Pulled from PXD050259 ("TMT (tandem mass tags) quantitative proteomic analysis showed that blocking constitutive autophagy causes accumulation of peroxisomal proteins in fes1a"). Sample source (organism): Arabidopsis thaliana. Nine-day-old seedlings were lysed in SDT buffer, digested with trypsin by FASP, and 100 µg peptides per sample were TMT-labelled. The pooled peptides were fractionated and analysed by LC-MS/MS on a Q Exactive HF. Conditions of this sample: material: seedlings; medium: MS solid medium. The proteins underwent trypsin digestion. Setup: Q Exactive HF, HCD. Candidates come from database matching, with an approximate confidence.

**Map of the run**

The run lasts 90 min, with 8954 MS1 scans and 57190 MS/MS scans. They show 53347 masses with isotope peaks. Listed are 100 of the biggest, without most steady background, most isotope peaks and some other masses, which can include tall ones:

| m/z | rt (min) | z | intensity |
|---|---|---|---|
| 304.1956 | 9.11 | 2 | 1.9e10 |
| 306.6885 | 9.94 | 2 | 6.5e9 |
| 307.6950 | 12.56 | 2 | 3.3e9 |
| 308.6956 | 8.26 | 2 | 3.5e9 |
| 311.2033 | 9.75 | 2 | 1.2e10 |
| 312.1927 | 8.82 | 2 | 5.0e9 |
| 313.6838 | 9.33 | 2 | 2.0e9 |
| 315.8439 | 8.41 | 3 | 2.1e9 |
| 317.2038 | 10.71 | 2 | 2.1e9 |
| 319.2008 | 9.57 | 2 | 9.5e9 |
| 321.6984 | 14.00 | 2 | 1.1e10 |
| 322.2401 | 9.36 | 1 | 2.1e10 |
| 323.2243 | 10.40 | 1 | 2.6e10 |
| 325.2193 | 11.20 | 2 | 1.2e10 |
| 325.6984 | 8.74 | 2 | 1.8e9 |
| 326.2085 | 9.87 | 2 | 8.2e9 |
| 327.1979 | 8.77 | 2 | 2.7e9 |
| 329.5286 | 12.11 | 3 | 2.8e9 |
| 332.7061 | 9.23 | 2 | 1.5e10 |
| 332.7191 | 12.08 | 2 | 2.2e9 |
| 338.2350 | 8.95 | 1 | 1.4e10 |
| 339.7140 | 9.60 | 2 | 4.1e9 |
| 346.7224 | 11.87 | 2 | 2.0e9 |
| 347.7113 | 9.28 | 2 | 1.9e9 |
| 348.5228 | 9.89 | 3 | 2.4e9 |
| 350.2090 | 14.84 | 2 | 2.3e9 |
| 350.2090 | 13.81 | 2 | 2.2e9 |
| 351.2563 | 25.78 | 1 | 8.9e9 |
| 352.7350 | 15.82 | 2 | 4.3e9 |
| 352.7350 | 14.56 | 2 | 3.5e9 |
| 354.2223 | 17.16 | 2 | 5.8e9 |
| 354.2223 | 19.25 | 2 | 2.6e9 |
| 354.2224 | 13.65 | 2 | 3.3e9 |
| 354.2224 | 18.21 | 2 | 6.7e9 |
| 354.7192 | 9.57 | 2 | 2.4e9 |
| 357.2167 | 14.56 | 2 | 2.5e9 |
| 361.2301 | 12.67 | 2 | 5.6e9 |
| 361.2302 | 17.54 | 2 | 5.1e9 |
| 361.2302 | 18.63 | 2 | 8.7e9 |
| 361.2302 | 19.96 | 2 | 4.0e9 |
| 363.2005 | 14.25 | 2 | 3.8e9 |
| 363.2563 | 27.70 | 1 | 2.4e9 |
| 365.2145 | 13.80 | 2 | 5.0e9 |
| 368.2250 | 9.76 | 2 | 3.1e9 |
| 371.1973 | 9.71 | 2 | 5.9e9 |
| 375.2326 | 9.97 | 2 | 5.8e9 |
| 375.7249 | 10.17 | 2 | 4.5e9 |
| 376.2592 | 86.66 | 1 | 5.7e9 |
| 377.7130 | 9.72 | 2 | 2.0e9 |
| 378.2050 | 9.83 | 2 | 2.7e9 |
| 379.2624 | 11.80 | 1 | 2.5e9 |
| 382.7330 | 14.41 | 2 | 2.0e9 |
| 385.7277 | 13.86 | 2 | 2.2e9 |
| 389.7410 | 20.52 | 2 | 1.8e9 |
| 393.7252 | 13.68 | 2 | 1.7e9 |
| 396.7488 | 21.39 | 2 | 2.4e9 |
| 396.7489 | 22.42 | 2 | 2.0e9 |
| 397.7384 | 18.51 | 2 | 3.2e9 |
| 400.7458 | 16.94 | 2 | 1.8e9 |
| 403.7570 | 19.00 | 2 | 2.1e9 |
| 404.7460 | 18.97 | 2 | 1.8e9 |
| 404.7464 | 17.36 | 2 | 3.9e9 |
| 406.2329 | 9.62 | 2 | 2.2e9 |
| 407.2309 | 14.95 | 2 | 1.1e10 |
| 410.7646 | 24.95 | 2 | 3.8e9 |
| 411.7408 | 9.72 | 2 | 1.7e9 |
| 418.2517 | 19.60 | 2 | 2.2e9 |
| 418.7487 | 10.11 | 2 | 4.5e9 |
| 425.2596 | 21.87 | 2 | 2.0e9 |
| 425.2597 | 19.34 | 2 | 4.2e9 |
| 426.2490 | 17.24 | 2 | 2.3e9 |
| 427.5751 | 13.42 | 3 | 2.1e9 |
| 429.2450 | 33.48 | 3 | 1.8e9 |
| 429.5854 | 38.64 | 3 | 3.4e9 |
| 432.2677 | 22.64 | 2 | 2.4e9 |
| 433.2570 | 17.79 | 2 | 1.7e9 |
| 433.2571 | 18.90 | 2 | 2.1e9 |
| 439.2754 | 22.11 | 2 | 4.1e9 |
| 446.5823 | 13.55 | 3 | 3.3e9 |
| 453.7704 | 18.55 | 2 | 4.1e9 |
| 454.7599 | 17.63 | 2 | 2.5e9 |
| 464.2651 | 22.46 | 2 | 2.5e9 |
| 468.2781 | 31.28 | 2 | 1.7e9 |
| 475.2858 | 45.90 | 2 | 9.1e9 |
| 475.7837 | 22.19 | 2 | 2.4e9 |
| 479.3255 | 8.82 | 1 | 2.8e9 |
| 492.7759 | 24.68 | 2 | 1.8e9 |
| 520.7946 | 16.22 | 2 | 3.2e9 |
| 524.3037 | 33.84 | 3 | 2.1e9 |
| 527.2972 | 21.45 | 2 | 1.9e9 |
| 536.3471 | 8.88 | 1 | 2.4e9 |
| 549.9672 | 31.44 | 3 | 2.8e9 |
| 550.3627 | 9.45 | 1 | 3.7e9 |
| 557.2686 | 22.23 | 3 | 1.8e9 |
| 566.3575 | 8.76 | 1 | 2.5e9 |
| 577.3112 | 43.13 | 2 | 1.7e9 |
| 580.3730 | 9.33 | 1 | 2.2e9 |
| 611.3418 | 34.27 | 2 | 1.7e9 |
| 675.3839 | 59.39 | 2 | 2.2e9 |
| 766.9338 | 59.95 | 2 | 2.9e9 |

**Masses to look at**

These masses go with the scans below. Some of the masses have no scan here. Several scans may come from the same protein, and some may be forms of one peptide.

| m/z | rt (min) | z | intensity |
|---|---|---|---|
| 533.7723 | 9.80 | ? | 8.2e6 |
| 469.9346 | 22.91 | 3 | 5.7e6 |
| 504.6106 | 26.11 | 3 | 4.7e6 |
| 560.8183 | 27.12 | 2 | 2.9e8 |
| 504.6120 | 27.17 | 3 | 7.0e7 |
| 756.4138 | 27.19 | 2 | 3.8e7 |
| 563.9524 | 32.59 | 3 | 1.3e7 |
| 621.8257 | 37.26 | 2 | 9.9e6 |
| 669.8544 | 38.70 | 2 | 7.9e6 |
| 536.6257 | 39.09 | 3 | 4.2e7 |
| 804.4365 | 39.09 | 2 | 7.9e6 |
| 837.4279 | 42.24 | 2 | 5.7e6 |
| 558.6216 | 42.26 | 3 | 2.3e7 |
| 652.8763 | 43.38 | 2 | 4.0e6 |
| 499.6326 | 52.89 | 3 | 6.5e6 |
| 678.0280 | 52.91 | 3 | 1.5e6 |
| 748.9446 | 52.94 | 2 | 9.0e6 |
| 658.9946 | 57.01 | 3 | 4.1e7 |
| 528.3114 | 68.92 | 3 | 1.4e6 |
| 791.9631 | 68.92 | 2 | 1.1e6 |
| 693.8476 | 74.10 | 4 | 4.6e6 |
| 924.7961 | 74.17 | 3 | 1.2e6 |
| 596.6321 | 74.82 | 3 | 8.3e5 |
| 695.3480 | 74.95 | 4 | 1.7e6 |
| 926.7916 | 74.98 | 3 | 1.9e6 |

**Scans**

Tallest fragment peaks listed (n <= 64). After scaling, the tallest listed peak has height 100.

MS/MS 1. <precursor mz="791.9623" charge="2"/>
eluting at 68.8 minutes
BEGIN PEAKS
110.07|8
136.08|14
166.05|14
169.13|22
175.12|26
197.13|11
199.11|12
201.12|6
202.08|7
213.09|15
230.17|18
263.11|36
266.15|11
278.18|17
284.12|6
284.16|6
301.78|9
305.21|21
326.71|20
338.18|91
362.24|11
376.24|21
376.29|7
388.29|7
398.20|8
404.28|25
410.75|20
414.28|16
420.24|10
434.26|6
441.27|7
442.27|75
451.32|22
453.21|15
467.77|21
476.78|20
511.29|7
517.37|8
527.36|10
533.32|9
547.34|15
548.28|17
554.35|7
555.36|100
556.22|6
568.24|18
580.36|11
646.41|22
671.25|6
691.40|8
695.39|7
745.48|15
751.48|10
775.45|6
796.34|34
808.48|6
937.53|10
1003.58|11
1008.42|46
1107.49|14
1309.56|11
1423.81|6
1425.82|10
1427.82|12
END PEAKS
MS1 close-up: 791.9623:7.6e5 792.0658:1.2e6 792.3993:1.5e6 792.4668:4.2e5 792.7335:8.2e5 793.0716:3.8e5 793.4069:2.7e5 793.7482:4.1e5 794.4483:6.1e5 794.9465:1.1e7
Leading candidate: [+304.2071]-VIEELDEK[+304.2071], 90%
Protein: Structural maintenance of chromosomes protein 2-1 (SMC2-1, Q9C5Y4) (or a close relative)
Annotation: 404.28 is b1, 451.32 is y1, 646.41 is b3, 305.21 is tag ion, 580.36 is y2, 517.37 is b2, 376.29 is a1, 695.39 is y3, 775.45 is b4, 808.48 is y4
Further peaks fit a co-eluting peptide: [+304.2071]-HLPVSNISDVPDLDDDYR (3+, m/z 792.07): 175.12 is y1, 338.18 is y2, 453.21 is y3, 555.36 is b2, 568.24 is y4, 751.48 is b4, 796.34 is y6, 1008.42 is y8, 1107.49 is y9, 1309.56 is y11

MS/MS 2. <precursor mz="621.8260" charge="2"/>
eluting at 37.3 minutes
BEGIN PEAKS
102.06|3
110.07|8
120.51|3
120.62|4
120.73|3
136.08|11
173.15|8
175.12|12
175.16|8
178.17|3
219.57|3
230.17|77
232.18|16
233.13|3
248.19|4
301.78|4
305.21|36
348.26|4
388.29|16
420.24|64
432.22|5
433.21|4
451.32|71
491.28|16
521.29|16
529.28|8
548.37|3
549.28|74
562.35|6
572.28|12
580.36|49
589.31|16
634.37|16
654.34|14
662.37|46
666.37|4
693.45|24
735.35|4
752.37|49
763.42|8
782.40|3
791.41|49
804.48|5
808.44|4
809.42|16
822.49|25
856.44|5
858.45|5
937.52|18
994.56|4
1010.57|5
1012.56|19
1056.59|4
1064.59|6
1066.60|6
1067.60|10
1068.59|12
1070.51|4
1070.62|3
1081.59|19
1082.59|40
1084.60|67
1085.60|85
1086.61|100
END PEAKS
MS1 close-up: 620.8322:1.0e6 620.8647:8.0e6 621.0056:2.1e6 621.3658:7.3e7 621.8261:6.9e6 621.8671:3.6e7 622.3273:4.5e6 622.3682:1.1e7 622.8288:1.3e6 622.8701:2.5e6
Leading candidate: [+304.2071]-ADYPPYGR, 85%
Protein: GDSL esterase/lipase APG (APG, Q9LU14)
Annotation: 752.37 is y6, 305.21 is tag ion, 589.31 is y5, 491.28 is b2, 654.34 is b3, 572.28 is y5-NH3, 175.12 is y1, 136.08 is Y immonium, 348.26 is a1, 735.35 is y6-NH3

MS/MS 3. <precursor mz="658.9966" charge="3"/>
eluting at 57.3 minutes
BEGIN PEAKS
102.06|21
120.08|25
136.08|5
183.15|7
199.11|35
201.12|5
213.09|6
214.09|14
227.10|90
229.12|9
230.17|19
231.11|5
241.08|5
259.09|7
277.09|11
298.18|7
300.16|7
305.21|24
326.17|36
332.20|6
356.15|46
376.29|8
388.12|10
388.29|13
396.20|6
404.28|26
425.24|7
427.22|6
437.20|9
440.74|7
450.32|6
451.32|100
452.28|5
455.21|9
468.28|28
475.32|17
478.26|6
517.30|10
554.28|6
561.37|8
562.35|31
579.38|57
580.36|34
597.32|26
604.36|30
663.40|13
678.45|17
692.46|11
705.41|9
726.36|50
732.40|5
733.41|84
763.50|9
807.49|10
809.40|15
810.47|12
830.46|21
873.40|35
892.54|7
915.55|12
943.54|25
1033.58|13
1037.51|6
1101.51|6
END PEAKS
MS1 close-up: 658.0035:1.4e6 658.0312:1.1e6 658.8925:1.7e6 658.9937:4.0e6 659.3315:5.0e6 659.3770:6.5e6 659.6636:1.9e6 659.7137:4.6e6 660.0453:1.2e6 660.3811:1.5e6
Leading candidate: [+304.2071]-YEEM[+15.9949]VEFM[+15.9949]EK[+304.2071], 99%
Protein: 14-3-3-like protein GF14 psi (GRF3, P42644) (or a close relative)
Annotation: 451.32 is y1, 726.36 is b3, 873.40 is b4, 580.36 is y2, 562.35 is y2-H2O, 468.28 is b1, 597.32 is b2, 120.08 is F immonium, 305.21 is tag ion, 102.06 is E immonium, 809.40 is b4-CH4SO, 663.40 is y3-CH4SO, 810.47 is y4-CH4SO, 1037.51 is b6-CH4SO, 1101.51 is b6, 136.08 is Y immonium

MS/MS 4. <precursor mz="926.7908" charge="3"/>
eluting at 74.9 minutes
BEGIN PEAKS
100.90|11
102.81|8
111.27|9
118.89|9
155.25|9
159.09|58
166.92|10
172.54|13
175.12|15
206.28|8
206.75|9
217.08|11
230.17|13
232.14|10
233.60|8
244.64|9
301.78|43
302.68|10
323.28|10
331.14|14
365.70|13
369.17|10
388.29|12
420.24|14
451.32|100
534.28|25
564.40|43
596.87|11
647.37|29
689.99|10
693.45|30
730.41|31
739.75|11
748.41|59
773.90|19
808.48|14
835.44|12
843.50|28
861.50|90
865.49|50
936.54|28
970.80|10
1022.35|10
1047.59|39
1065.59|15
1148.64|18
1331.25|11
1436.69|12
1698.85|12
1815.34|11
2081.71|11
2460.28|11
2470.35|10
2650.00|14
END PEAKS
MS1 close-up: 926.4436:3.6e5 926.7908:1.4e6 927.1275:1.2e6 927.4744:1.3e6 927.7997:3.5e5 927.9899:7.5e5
Leading candidate: [+304.2071]-DNLTLWTSDM[+15.9949]TDEAGDEIK[+304.2071], 99%
Protein: 14-3-3-like protein GF14 psi (GRF3, P42644)
Annotation: 451.32 is y1, 861.50 is b5, 748.41 is b4, 159.09 is W immonium, 865.49 is y5, 564.40 is y2, 1047.59 is b6, 730.41 is b4-H2O, 693.45 is y3, 647.37 is b3, 936.54 is y6, 843.50 is b5-H2O, 534.28 is b2, 1148.64 is b7, 1065.59 is y7, 808.48 is y4, 420.24 is b1, 217.08 is int TD

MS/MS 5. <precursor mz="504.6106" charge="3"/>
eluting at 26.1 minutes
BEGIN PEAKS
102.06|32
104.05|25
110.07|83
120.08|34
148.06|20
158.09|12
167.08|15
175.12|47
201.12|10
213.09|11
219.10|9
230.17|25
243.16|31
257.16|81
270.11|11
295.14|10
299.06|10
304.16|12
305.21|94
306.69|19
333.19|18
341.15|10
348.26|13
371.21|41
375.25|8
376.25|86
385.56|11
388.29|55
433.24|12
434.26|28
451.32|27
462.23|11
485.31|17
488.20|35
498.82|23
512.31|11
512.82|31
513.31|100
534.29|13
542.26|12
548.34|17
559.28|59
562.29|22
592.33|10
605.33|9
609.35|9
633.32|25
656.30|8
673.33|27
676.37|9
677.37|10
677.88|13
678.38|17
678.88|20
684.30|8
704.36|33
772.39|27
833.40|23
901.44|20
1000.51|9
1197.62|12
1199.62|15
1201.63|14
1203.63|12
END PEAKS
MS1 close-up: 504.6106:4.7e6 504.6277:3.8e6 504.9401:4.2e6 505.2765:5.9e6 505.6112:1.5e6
Leading candidate: [+304.2071]-EASK[+304.2071]PDGAE, 90%
Protein: 14-3-3-like protein GF14 psi (GRF3, P42644)
Annotation: 305.21 is tag ion, 488.20 is y5, 102.06 is E immonium, 512.82 is b4++, 434.26 is b1, 148.06 is y1, 592.33 is b3, 219.10 is y2
Further peaks fit a co-eluting peptide: [+304.2071]-AHVEVNPESAR (3+, m/z 504.94): 175.12 is y1, 333.19 is y3, 462.23 is y4, 513.31 is b2, 559.28 is y5, 673.33 is y6, 772.39 is y7, 901.44 is y8, 1000.51 is y9

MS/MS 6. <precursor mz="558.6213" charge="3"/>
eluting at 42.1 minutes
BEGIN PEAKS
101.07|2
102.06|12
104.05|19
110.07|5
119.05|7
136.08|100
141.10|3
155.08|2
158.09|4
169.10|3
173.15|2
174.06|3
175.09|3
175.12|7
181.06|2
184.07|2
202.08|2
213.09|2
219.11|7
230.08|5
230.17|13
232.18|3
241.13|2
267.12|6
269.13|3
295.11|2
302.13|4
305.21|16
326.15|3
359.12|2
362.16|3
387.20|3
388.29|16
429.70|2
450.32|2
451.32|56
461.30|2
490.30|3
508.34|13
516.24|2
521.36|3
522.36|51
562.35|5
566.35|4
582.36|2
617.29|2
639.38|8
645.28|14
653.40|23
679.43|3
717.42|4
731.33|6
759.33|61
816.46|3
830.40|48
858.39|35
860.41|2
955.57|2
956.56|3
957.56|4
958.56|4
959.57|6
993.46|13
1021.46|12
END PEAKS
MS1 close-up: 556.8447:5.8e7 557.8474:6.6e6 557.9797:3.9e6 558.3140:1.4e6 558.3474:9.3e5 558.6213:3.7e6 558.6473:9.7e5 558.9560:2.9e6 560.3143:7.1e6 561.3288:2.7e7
Leading candidate: [+42.0106]-STREENVYMAK[+304.2071], 99%
Protein: 14-3-3-like protein GF14 psi (GRF3, P42644)
Annotation: 136.08 is Y immonium, 759.33 is b6, 451.32 is y1, 522.36 is y2, 830.40 is a7, 858.39 is b7, 653.40 is y3, 104.05 is M immonium, 305.21 is tag ion, 645.28 is b5, 993.46 is a8, 1021.46 is b8, 102.06 is a1, 731.33 is a6, 267.12 is int YM-CO, 816.46 is y4, 387.20 is b3, 516.24 is b4, 213.09 is b2-H2O, 617.29 is a5, 295.11 is int YM, 429.70 is b7++

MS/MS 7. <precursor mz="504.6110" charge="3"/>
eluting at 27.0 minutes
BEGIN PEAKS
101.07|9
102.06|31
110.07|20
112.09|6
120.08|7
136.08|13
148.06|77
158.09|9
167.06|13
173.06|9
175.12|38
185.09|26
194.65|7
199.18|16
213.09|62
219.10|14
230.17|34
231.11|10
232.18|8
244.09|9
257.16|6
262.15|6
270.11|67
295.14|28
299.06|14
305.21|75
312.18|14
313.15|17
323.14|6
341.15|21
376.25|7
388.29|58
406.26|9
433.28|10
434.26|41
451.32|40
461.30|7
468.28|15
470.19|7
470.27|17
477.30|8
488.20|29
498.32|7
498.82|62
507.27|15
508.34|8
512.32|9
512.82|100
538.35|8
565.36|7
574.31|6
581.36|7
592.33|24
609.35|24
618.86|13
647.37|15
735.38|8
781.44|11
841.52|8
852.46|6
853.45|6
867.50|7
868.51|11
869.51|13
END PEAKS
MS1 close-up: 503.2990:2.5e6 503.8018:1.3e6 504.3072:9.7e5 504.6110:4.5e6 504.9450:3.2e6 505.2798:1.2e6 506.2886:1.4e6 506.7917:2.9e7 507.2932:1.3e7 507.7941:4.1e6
Same precursor as scan 5. Shared peaks include that scan's b1, b3, b4++, y1, y2 and y5.
Leading candidate: [+304.2071]-EASK[+304.2071]PDGAE, 99%
Protein: 14-3-3-like protein GF14 psi (GRF3, P42644)
Annotation: 512.82 is b4++, 148.06 is y1, 305.21 is tag ion, 270.11 is int PDG, 434.26 is b1, 102.06 is E immonium, 488.20 is y5, 592.33 is b3, 341.15 is int PDGA, 647.37 is b7++, 219.10 is y2, 618.86 is b6++, 244.09 is int DGA, 406.26 is a1, 477.30 is a2, 470.19 is y5-H2O, 574.31 is b3-H2O

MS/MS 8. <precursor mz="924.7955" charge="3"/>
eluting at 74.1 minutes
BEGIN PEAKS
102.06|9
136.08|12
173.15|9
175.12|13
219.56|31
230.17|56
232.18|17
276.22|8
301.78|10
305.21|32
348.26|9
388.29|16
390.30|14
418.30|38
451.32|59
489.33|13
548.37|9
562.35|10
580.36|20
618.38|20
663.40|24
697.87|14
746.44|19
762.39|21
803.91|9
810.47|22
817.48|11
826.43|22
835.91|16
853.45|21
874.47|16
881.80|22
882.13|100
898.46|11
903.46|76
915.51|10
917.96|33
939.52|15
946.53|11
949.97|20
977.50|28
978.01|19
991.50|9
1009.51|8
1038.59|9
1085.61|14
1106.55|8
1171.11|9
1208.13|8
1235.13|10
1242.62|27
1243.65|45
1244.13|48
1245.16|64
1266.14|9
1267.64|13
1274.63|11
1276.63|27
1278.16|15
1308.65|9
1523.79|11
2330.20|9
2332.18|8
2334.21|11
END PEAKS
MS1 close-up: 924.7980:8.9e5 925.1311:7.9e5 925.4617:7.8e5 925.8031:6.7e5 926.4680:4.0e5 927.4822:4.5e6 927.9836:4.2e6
Against scan 3, the neutral mass is about 797.40 Da heavier. Shared peaks include scan 3's y1 and y2. Shifted by that mass: scan 3's b3 to 1523.79 (b10 here).
Leading candidate: [+304.2071]-LAEQAERYEEM[+15.9949]VEFM[+15.9949]EK[+304.2071], 99%
Protein: 14-3-3-like protein GF14 psi (GRF3, P42644) (or a close relative)
Annotation: 903.46 is precursor-CH4SO+++, 451.32 is y1, 418.30 is b1, 305.21 is tag ion, 663.40 is y3-CH4SO, 810.47 is y4-CH4SO, 762.39 is b10++, 618.38 is b3, 949.97 is b13++, 580.36 is y2, 746.44 is b4, 835.91 is b11++, 874.47 is y4, 390.30 is a1, 1085.61 is b7-NH3, 697.87 is b9++, 489.33 is b2, 136.08 is Y immonium, 946.53 is b6, 817.48 is b5, 1523.79 is b10, 562.35 is y2-H2O, 102.06 is E immonium, 1038.59 is y6-CH4SO

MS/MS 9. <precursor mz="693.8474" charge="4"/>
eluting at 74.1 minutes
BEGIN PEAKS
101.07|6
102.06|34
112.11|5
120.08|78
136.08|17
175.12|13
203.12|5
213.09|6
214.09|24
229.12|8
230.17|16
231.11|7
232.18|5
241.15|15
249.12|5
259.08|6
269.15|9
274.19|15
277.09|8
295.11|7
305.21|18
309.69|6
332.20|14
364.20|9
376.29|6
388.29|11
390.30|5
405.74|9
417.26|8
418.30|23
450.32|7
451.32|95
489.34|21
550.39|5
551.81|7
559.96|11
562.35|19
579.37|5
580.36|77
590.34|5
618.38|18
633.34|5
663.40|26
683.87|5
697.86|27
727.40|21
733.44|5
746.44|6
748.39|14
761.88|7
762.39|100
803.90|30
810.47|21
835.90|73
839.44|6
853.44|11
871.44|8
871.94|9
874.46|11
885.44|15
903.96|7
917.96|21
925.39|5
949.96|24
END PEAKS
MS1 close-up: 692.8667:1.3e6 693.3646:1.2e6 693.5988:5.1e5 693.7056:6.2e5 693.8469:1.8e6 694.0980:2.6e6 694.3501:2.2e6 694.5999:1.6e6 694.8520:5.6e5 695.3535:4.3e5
Same neutral mass as scan 8, in a different charge state and at about the same time. Shared peaks include that scan's b4, b9++, b10++, b11++, b13++, y1, y2 and y4.
Leading candidate: [+304.2071]-LAEQAERYEEM[+15.9949]VEFM[+15.9949]EK[+304.2071], 99%
Protein: 14-3-3-like protein GF14 psi (GRF3, P42644) (or a close relative)
Annotation: 762.39 is b10++, 451.32 is y1, 120.08 is F immonium, 580.36 is y2, 835.90 is b11++, 102.06 is E immonium, 697.86 is b9++, 663.40 is y3-CH4SO, 949.96 is b13++, 418.30 is b1, 727.40 is y3, 810.47 is y4-CH4SO, 489.34 is b2, 562.35 is y2-H2O, 618.38 is b3, 305.21 is tag ion, 136.08 is Y immonium, 885.44 is b12++, 332.20 is y3-CH4SO++, 874.46 is y4, 364.20 is y3++, 277.09 is int EM[+15.9949], 229.12 is int VE, 295.11 is int FM[+15.9949], 551.81 is b7++, 259.08 is int EM[+15.9949]-H2O, 746.44 is b4, 101.07 is Q immonium, 633.34 is b8++, 390.30 is a1

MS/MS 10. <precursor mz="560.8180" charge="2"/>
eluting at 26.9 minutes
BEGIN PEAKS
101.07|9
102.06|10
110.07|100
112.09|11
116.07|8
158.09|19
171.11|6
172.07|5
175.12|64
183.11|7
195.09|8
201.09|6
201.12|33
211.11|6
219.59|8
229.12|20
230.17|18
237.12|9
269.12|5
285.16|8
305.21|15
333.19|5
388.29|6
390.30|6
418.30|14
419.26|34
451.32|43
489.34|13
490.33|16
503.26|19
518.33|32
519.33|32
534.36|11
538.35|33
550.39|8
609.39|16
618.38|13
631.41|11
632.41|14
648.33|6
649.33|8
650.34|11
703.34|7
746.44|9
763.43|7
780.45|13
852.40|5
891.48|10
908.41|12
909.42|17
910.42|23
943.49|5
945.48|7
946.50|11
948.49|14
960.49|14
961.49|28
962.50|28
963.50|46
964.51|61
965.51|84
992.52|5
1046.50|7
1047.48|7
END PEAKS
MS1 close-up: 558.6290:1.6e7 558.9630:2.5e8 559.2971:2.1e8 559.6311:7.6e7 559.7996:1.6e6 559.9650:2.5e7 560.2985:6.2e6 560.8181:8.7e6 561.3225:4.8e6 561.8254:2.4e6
Against scan 9, the neutral mass is about 1651.74 Da lighter. Shared peaks include scan 9's b1, b2, b3 and b4.
Leading candidate: [+304.2071]-LAEQAER, 90%
Protein: 14-3-3-like protein GF14 psi (GRF3, P42644) (or a close relative)
Annotation: 175.12 is y1, 503.26 is y4, 158.09 is y1-NH3, 305.21 is tag ion, 418.30 is b1, 489.34 is b2, 618.38 is b3, 112.09 is R-NH3 immonium, 102.06 is E immonium, 746.44 is b4, 101.07 is Q immonium, 703.34 is y6, 390.30 is a1

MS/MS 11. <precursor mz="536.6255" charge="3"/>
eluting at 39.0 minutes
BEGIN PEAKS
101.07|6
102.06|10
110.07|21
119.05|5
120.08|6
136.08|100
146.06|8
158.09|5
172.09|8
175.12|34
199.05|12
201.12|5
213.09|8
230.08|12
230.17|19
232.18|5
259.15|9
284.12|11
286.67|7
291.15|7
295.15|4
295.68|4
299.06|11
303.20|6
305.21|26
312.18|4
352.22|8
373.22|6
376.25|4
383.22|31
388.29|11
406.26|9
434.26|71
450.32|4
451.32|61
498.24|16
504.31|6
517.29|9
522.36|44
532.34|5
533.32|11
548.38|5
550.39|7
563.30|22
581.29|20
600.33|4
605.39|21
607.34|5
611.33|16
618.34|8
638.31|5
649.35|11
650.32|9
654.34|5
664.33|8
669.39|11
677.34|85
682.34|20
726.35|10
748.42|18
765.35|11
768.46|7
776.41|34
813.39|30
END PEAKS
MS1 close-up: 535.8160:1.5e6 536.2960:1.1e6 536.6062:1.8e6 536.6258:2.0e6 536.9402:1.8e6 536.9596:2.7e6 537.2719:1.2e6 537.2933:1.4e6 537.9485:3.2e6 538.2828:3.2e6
Leading candidate: [+304.2071]-EENVYM[+15.9949]AK[+304.2071], 99%
Protein: 14-3-3-like protein GF14 psi (GRF3, P42644)
Annotation: 136.08 is Y immonium, 677.34 is b3, 434.26 is b1, 451.32 is y1, 522.36 is y2, 776.41 is b4, 305.21 is tag ion, 563.30 is b2, 605.39 is y3-CH4SO, 748.42 is a4, 669.39 is y3, 649.35 is a3, 102.06 is E immonium, 406.26 is a1, 768.46 is y4-CH4SO

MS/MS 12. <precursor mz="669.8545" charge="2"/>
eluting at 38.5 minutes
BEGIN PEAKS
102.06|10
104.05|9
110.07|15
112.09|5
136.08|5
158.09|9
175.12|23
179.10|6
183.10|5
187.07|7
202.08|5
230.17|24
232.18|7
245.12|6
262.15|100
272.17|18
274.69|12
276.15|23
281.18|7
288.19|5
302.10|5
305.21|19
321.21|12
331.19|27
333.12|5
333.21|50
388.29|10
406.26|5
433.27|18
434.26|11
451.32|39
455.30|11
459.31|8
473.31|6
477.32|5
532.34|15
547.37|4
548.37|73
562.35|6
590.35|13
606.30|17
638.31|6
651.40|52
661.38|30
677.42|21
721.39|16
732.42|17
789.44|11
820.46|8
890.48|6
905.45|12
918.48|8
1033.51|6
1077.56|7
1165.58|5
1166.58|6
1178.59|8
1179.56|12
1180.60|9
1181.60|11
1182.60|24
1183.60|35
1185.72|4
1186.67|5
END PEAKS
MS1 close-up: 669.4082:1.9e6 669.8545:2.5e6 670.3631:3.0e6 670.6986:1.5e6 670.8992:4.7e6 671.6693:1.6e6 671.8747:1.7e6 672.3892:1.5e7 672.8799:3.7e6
Leading candidate: [+304.2071]-EGVMVAADSR, 99%
Protein: Proteasome subunit beta type-5-B (PBE2, Q9LIP2)
Annotation: 262.15 is y2, 175.12 is y1, 305.21 is tag ion, 721.39 is b4, 590.35 is b3, 905.45 is y9, 434.26 is b1, 102.06 is E immonium, 158.09 is y1-NH3, 104.05 is M immonium, 820.46 is b5, 1077.56 is b8, 562.35 is a3, 245.12 is y2-NH3, 112.09 is R-NH3 immonium, 406.26 is a1
Further peaks fit a co-eluting peptide: [+304.2071]-QVEAGEDGNASVPK[+304.2071] (3+, m/z 670.36): 451.32 is y1, 532.34 is b2, 548.37 is y2, 661.38 is b3, 732.42 is b4, 789.44 is b5, 918.48 is b6, 1033.51 is b7

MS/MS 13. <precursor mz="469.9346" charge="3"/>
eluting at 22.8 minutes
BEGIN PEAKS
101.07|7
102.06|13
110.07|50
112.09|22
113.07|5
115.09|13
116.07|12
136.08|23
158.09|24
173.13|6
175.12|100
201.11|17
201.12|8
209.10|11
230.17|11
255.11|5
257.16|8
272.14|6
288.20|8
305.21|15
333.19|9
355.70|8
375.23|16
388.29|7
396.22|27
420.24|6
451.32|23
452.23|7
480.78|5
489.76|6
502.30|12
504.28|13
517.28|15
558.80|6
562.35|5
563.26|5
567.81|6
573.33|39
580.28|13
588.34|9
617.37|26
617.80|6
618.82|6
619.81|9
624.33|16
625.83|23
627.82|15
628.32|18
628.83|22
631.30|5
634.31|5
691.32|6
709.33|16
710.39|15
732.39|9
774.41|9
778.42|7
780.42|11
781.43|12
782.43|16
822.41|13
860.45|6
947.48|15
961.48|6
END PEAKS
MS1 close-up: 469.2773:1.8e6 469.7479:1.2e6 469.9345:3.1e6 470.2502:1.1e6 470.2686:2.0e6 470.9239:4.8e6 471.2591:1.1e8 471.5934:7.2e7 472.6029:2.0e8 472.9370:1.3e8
Leading candidate: [+304.2071]-RSGADIETVR, 99%
Protein: Multiprotein-bridging factor 1a (MBF1A, Q9SJI8) (or a close relative)
Annotation: 175.12 is y1, 396.22 is b5++, 617.37 is y5, 158.09 is y1-NH3, 112.09 is R-NH3 immonium, 375.23 is y3, 947.48 is y9, 305.21 is tag ion, 517.28 is b7++, 504.28 is y4, 102.06 is E immonium, 588.34 is b3-NH3, 732.39 is y6, 774.41 is b5-NH3, 257.16 is y2-NH3, 860.45 is y8, 567.81 is b8++, 558.80 is b8-H2O++

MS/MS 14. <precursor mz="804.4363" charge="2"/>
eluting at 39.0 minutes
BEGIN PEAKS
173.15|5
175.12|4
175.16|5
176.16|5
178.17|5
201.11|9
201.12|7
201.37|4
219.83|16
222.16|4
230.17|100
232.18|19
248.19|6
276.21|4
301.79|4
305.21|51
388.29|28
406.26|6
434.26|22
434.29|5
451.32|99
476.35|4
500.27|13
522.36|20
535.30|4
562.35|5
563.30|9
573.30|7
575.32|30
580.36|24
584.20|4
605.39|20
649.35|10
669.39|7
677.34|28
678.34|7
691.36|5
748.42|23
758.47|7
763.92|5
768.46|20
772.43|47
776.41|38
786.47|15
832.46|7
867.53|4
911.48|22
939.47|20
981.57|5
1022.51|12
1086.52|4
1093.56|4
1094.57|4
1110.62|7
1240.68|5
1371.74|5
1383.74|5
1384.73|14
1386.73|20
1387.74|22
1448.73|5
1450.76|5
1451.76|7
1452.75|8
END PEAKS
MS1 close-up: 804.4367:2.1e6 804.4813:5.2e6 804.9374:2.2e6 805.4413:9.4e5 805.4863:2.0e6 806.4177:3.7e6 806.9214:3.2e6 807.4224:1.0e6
Same neutral mass as scan 11, in a different charge state and at about the same time. The peaks in common include that scan's b1, b2, b3, b4, y1, y2 and y3.
Leading candidate: [+304.2071]-EENVYM[+15.9949]AK[+304.2071], 99%
Protein: 14-3-3-like protein GF14 psi (GRF3, P42644)
Annotation: 451.32 is y1, 305.21 is tag ion, 772.43 is precursor-CH4SO++, 776.41 is b4, 677.34 is b3, 748.42 is a4, 434.26 is b1, 911.48 is a5, 939.47 is b5, 768.46 is y4-CH4SO, 522.36 is y2, 605.39 is y3-CH4SO, 1022.51 is b6-CH4SO, 649.35 is a3, 563.30 is b2, 832.46 is y4, 669.39 is y3, 1110.62 is y7-CH4SO, 406.26 is a1, 434.29 is y1-NH3, 981.57 is y6-CH4SO, 535.30 is a2, 867.53 is y5-CH4SO

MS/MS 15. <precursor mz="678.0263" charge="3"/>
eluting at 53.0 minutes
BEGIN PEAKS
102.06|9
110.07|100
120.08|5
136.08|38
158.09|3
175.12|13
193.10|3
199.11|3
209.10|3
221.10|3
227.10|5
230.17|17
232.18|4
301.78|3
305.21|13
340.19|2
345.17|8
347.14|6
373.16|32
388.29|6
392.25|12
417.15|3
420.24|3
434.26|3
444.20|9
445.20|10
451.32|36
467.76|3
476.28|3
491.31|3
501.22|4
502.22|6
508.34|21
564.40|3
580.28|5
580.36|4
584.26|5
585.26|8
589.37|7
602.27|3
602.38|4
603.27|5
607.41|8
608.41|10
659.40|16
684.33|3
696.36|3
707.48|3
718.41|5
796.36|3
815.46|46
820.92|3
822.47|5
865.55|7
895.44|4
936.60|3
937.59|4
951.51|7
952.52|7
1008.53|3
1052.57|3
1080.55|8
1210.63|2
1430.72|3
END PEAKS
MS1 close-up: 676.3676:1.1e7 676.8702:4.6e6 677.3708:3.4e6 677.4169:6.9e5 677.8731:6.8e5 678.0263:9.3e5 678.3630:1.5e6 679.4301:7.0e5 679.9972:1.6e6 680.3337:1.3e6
Leading candidate: [+304.2071]-SPLGYEEHPEITVTR, 99%
Protein: Structural maintenance of chromosomes protein 2-1 (SMC2-1, Q9C5Y4)
Annotation: 110.07 is H immonium, 815.46 is y7, 136.08 is Y immonium, 659.40 is b4, 175.12 is y1, 305.21 is tag ion, 392.25 is b1, 102.06 is E immonium, 1080.55 is b7, 952.52 is y8, 589.37 is y5, 951.51 is b6, 718.41 is y6, 822.47 is b5, 227.10 is int PE, 602.38 is b3, 158.09 is y1-NH3, 476.28 is y4, 467.76 is y8-H2O++, 199.11 is int PE-CO, 820.92 is y14++, 340.19 is int PEI

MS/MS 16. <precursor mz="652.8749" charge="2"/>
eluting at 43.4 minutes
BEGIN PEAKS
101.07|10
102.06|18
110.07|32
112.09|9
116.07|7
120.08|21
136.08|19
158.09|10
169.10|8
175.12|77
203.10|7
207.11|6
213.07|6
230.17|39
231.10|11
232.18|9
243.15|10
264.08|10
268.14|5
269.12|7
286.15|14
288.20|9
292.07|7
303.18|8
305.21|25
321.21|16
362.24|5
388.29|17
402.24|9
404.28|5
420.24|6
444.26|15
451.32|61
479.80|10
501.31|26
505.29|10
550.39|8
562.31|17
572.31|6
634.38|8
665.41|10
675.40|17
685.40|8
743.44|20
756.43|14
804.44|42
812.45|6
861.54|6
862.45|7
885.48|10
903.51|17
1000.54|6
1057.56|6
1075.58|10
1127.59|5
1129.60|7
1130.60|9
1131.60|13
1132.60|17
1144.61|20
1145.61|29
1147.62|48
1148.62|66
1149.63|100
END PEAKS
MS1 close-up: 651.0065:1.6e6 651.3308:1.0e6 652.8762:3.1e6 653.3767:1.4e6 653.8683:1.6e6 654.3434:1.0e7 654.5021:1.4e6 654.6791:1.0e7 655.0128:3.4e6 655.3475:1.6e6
Leading candidate: [+304.2071]-GAELEVVQR, 90%
Protein: Structural maintenance of chromosomes protein 2-1 (SMC2-1, Q9C5Y4)
Annotation: 175.12 is y1, 804.44 is b5, 501.31 is y4, 305.21 is tag ion, 743.44 is y6, 102.06 is E immonium, 562.31 is b3, 675.40 is b4, 903.51 is b6, 286.15 is y2-NH3, 158.09 is y1-NH3, 101.07 is Q immonium, 402.24 is y3, 112.09 is R-NH3 immonium, 303.18 is y2, 362.24 is b1

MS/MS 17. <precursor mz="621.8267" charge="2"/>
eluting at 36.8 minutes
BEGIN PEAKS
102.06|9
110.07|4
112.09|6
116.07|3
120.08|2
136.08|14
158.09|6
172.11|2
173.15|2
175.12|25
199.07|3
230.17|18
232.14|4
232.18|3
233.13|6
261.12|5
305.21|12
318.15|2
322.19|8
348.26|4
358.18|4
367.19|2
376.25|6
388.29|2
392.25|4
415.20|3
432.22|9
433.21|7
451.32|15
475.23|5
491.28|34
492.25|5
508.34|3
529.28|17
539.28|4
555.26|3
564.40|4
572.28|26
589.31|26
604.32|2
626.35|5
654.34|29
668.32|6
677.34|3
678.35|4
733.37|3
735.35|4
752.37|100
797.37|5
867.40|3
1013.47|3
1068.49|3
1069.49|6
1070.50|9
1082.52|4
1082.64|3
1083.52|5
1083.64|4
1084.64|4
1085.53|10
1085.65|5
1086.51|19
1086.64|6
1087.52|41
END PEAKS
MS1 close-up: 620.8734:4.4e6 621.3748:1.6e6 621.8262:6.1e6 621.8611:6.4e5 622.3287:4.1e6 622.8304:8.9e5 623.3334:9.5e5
The same precursor as scan 2. Recurring here: scan 2's b2, b3, y1, y5 and y6.
Leading candidate: [+304.2071]-ADYPPYGR, 99%
Protein: GDSL esterase/lipase APG (APG, Q9LU14)
Annotation: 752.37 is y6, 491.28 is b2, 654.34 is b3, 589.31 is y5, 572.28 is y5-NH3, 175.12 is y1, 136.08 is Y immonium, 305.21 is tag ion, 112.09 is R-NH3 immonium, 376.25 is b1, 233.13 is int YP-CO, 158.09 is y1-NH3, 261.12 is int YP, 475.23 is y4-NH3, 626.35 is a3, 348.26 is a1, 735.35 is y6-NH3, 232.14 is y2, 358.18 is int YPP, 415.20 is int PPYG, 867.40 is y7, 318.15 is int PYG

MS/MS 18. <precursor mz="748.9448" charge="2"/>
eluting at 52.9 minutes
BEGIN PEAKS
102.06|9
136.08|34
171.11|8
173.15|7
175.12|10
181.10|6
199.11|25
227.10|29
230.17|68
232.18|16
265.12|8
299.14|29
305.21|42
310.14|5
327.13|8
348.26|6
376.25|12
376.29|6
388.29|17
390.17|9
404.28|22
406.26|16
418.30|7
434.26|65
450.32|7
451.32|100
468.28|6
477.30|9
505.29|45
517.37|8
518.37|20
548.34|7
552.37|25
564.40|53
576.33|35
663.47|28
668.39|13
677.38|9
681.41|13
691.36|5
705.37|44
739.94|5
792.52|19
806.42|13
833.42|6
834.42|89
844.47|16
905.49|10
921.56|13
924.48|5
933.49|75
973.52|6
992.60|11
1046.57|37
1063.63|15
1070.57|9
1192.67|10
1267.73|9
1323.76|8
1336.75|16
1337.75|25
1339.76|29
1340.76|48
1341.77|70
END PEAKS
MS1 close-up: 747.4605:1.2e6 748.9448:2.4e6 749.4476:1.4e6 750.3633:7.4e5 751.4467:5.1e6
Leading candidate: [+304.2071]-EAAEEVLK[+304.2071], 99%
Protein: Cytochrome P450 71B28 (CYP71B28, Q9SAE3) (or a close relative)
Annotation: 451.32 is y1, 834.42 is b5, 933.49 is b6, 434.26 is b1, 564.40 is y2, 505.29 is b2, 705.37 is b4, 305.21 is tag ion, 1046.57 is b7, 576.33 is b3, 663.47 is y3, 792.52 is y4, 406.26 is a1, 1063.63 is y7, 806.42 is a5, 921.56 is y5, 992.60 is y6, 905.49 is a6, 677.38 is a4, 477.30 is a2, 102.06 is E immonium, 548.34 is a3, 739.94 is precursor-H2O++

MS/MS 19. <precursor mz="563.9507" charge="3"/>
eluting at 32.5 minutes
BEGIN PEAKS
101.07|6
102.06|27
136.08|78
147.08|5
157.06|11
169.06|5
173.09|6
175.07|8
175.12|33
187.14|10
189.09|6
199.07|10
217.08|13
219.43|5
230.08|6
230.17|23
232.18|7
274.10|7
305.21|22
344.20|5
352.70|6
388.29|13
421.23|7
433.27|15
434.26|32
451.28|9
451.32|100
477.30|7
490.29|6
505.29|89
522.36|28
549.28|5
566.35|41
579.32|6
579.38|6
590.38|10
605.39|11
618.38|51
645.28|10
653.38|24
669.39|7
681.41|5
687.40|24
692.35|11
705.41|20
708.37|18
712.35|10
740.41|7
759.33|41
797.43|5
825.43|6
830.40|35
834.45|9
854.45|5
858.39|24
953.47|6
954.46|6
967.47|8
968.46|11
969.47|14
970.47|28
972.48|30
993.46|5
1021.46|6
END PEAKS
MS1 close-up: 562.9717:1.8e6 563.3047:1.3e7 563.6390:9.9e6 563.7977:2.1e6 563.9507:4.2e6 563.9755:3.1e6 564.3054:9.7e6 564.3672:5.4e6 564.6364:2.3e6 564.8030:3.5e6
Compared with scan 6, the neutral mass is about 15.99 Da heavier. Shared peaks include that scan's b5, b6, b7, b8, y1 and y2. Moved by the same mass: that scan's y3 to 669.39.
Leading candidate: [+42.0106]-STREENVYM[+15.9949]AK[+304.2071], 99%
Protein: 14-3-3-like protein GF14 psi (GRF3, P42644)
Annotation: 451.32 is y1, 136.08 is Y immonium, 759.33 is b6, 830.40 is a7, 522.36 is y2, 102.06 is a1, 858.39 is b7, 305.21 is tag ion, 605.39 is y3-CH4SO, 645.28 is b5, 669.39 is y3, 1021.46 is b8, 993.46 is a8

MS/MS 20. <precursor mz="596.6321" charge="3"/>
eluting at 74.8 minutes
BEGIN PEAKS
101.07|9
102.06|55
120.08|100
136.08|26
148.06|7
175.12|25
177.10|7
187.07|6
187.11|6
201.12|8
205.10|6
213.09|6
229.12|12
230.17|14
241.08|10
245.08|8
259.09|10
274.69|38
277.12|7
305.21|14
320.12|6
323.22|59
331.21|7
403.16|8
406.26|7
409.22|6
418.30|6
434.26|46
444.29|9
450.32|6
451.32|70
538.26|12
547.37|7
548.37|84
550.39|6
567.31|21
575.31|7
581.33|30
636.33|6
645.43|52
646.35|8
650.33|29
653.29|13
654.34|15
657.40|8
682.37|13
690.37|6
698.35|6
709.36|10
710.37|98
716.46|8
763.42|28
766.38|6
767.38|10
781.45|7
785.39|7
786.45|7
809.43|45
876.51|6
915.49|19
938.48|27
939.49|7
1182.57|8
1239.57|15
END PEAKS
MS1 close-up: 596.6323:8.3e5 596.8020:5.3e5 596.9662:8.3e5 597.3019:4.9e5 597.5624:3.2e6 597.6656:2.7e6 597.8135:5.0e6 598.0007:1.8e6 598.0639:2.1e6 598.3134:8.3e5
Leading candidate: [+304.2071]-FDMSVEEASELAR, 90%
Protein: Proteasome subunit beta type-5-B (PBE2, Q9LIP2)
Annotation: 120.08 is F immonium, 102.06 is E immonium, 175.12 is y1, 567.31 is b2, 305.21 is tag ion, 767.38 is b4-H2O, 646.35 is y6, 575.31 is y5, 785.39 is b4, 698.35 is b3

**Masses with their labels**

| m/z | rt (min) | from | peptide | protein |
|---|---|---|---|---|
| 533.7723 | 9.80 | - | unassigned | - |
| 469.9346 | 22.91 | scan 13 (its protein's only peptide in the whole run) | [+304.2071]-RSGADIETVR | MBF1A (or a close relative) (rests on one peptide) |
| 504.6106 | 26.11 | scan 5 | [+304.2071]-EASK[+304.2071]PDGAE | GRF3 |
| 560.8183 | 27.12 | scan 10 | [+304.2071]-LAEQAER | GRF3 (or a close relative) |
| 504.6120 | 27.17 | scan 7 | [+304.2071]-EASK[+304.2071]PDGAE | GRF3 |
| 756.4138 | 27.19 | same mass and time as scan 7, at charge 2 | [+304.2071]-EASK[+304.2071]PDGAE | GRF3 |
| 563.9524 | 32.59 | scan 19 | [+42.0106]-STREENVYM[+15.9949]AK[+304.2071] | GRF3 |
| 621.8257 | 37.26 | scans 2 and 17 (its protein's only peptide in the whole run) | [+304.2071]-ADYPPYGR | APG (rests on one peptide) |
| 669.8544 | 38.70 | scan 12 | [+304.2071]-EGVMVAADSR | PBE2 |
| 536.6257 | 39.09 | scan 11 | [+304.2071]-EENVYM[+15.9949]AK[+304.2071] | GRF3 |
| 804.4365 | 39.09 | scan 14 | [+304.2071]-EENVYM[+15.9949]AK[+304.2071] | GRF3 |
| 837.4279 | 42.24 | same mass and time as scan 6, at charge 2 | [+42.0106]-STREENVYMAK[+304.2071] | GRF3 |
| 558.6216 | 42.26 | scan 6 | [+42.0106]-STREENVYMAK[+304.2071] | GRF3 |
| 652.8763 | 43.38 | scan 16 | [+304.2071]-GAELEVVQR | SMC2-1 |
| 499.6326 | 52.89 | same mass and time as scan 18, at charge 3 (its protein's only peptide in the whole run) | [+304.2071]-EAAEEVLK[+304.2071] | CYP71B28 (or a close relative) (rests on one peptide) |
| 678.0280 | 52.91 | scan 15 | [+304.2071]-SPLGYEEHPEITVTR | SMC2-1 |
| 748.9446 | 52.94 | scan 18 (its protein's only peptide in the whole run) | [+304.2071]-EAAEEVLK[+304.2071] | CYP71B28 (or a close relative) (rests on one peptide) |
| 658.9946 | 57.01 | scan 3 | [+304.2071]-YEEM[+15.9949]VEFM[+15.9949]EK[+304.2071] | GRF3 (or a close relative) |
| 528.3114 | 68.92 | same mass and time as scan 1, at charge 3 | [+304.2071]-VIEELDEK[+304.2071] | SMC2-1 (or a close relative) |
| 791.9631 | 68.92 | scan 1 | [+304.2071]-VIEELDEK[+304.2071] | SMC2-1 (or a close relative) |
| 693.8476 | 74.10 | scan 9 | [+304.2071]-LAEQAERYEEM[+15.9949]VEFM[+15.9949]EK[+304.2071] | GRF3 (or a close relative) |
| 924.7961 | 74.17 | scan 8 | [+304.2071]-LAEQAERYEEM[+15.9949]VEFM[+15.9949]EK[+304.2071] | GRF3 (or a close relative) |
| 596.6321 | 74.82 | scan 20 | [+304.2071]-FDMSVEEASELAR | PBE2 |
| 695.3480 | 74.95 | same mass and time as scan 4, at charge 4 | [+304.2071]-DNLTLWTSDM[+15.9949]TDEAGDEIK[+304.2071] | GRF3 |
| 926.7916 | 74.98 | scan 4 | [+304.2071]-DNLTLWTSDM[+15.9949]TDEAGDEIK[+304.2071] | GRF3 |

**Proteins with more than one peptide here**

- Scans 1, 15 and 16: 3 peptides of Structural maintenance of chromosomes protein 2-1 (SMC2-1, Q9C5Y4). These scans cover residues 91-105, 481-489 and 1016-1023 of its 1175 residues. 1 of the peptides could also come from a close relative.
- Scans 3, 4, 5, 6, 7, 8, 9, 10, 11, 14 and 19: 7 peptides of 14-3-3-like protein GF14 psi (GRF3, P42644). These scans cover residues 2-29 and 228-255 of its 255 residues. 3 of the peptides could also come from a close relative.
- Scans 12 and 20: 2 peptides of Proteasome subunit beta type-5-B (PBE2, Q9LIP2). These scans cover residues 67-76 and 202-214 of its 273 residues.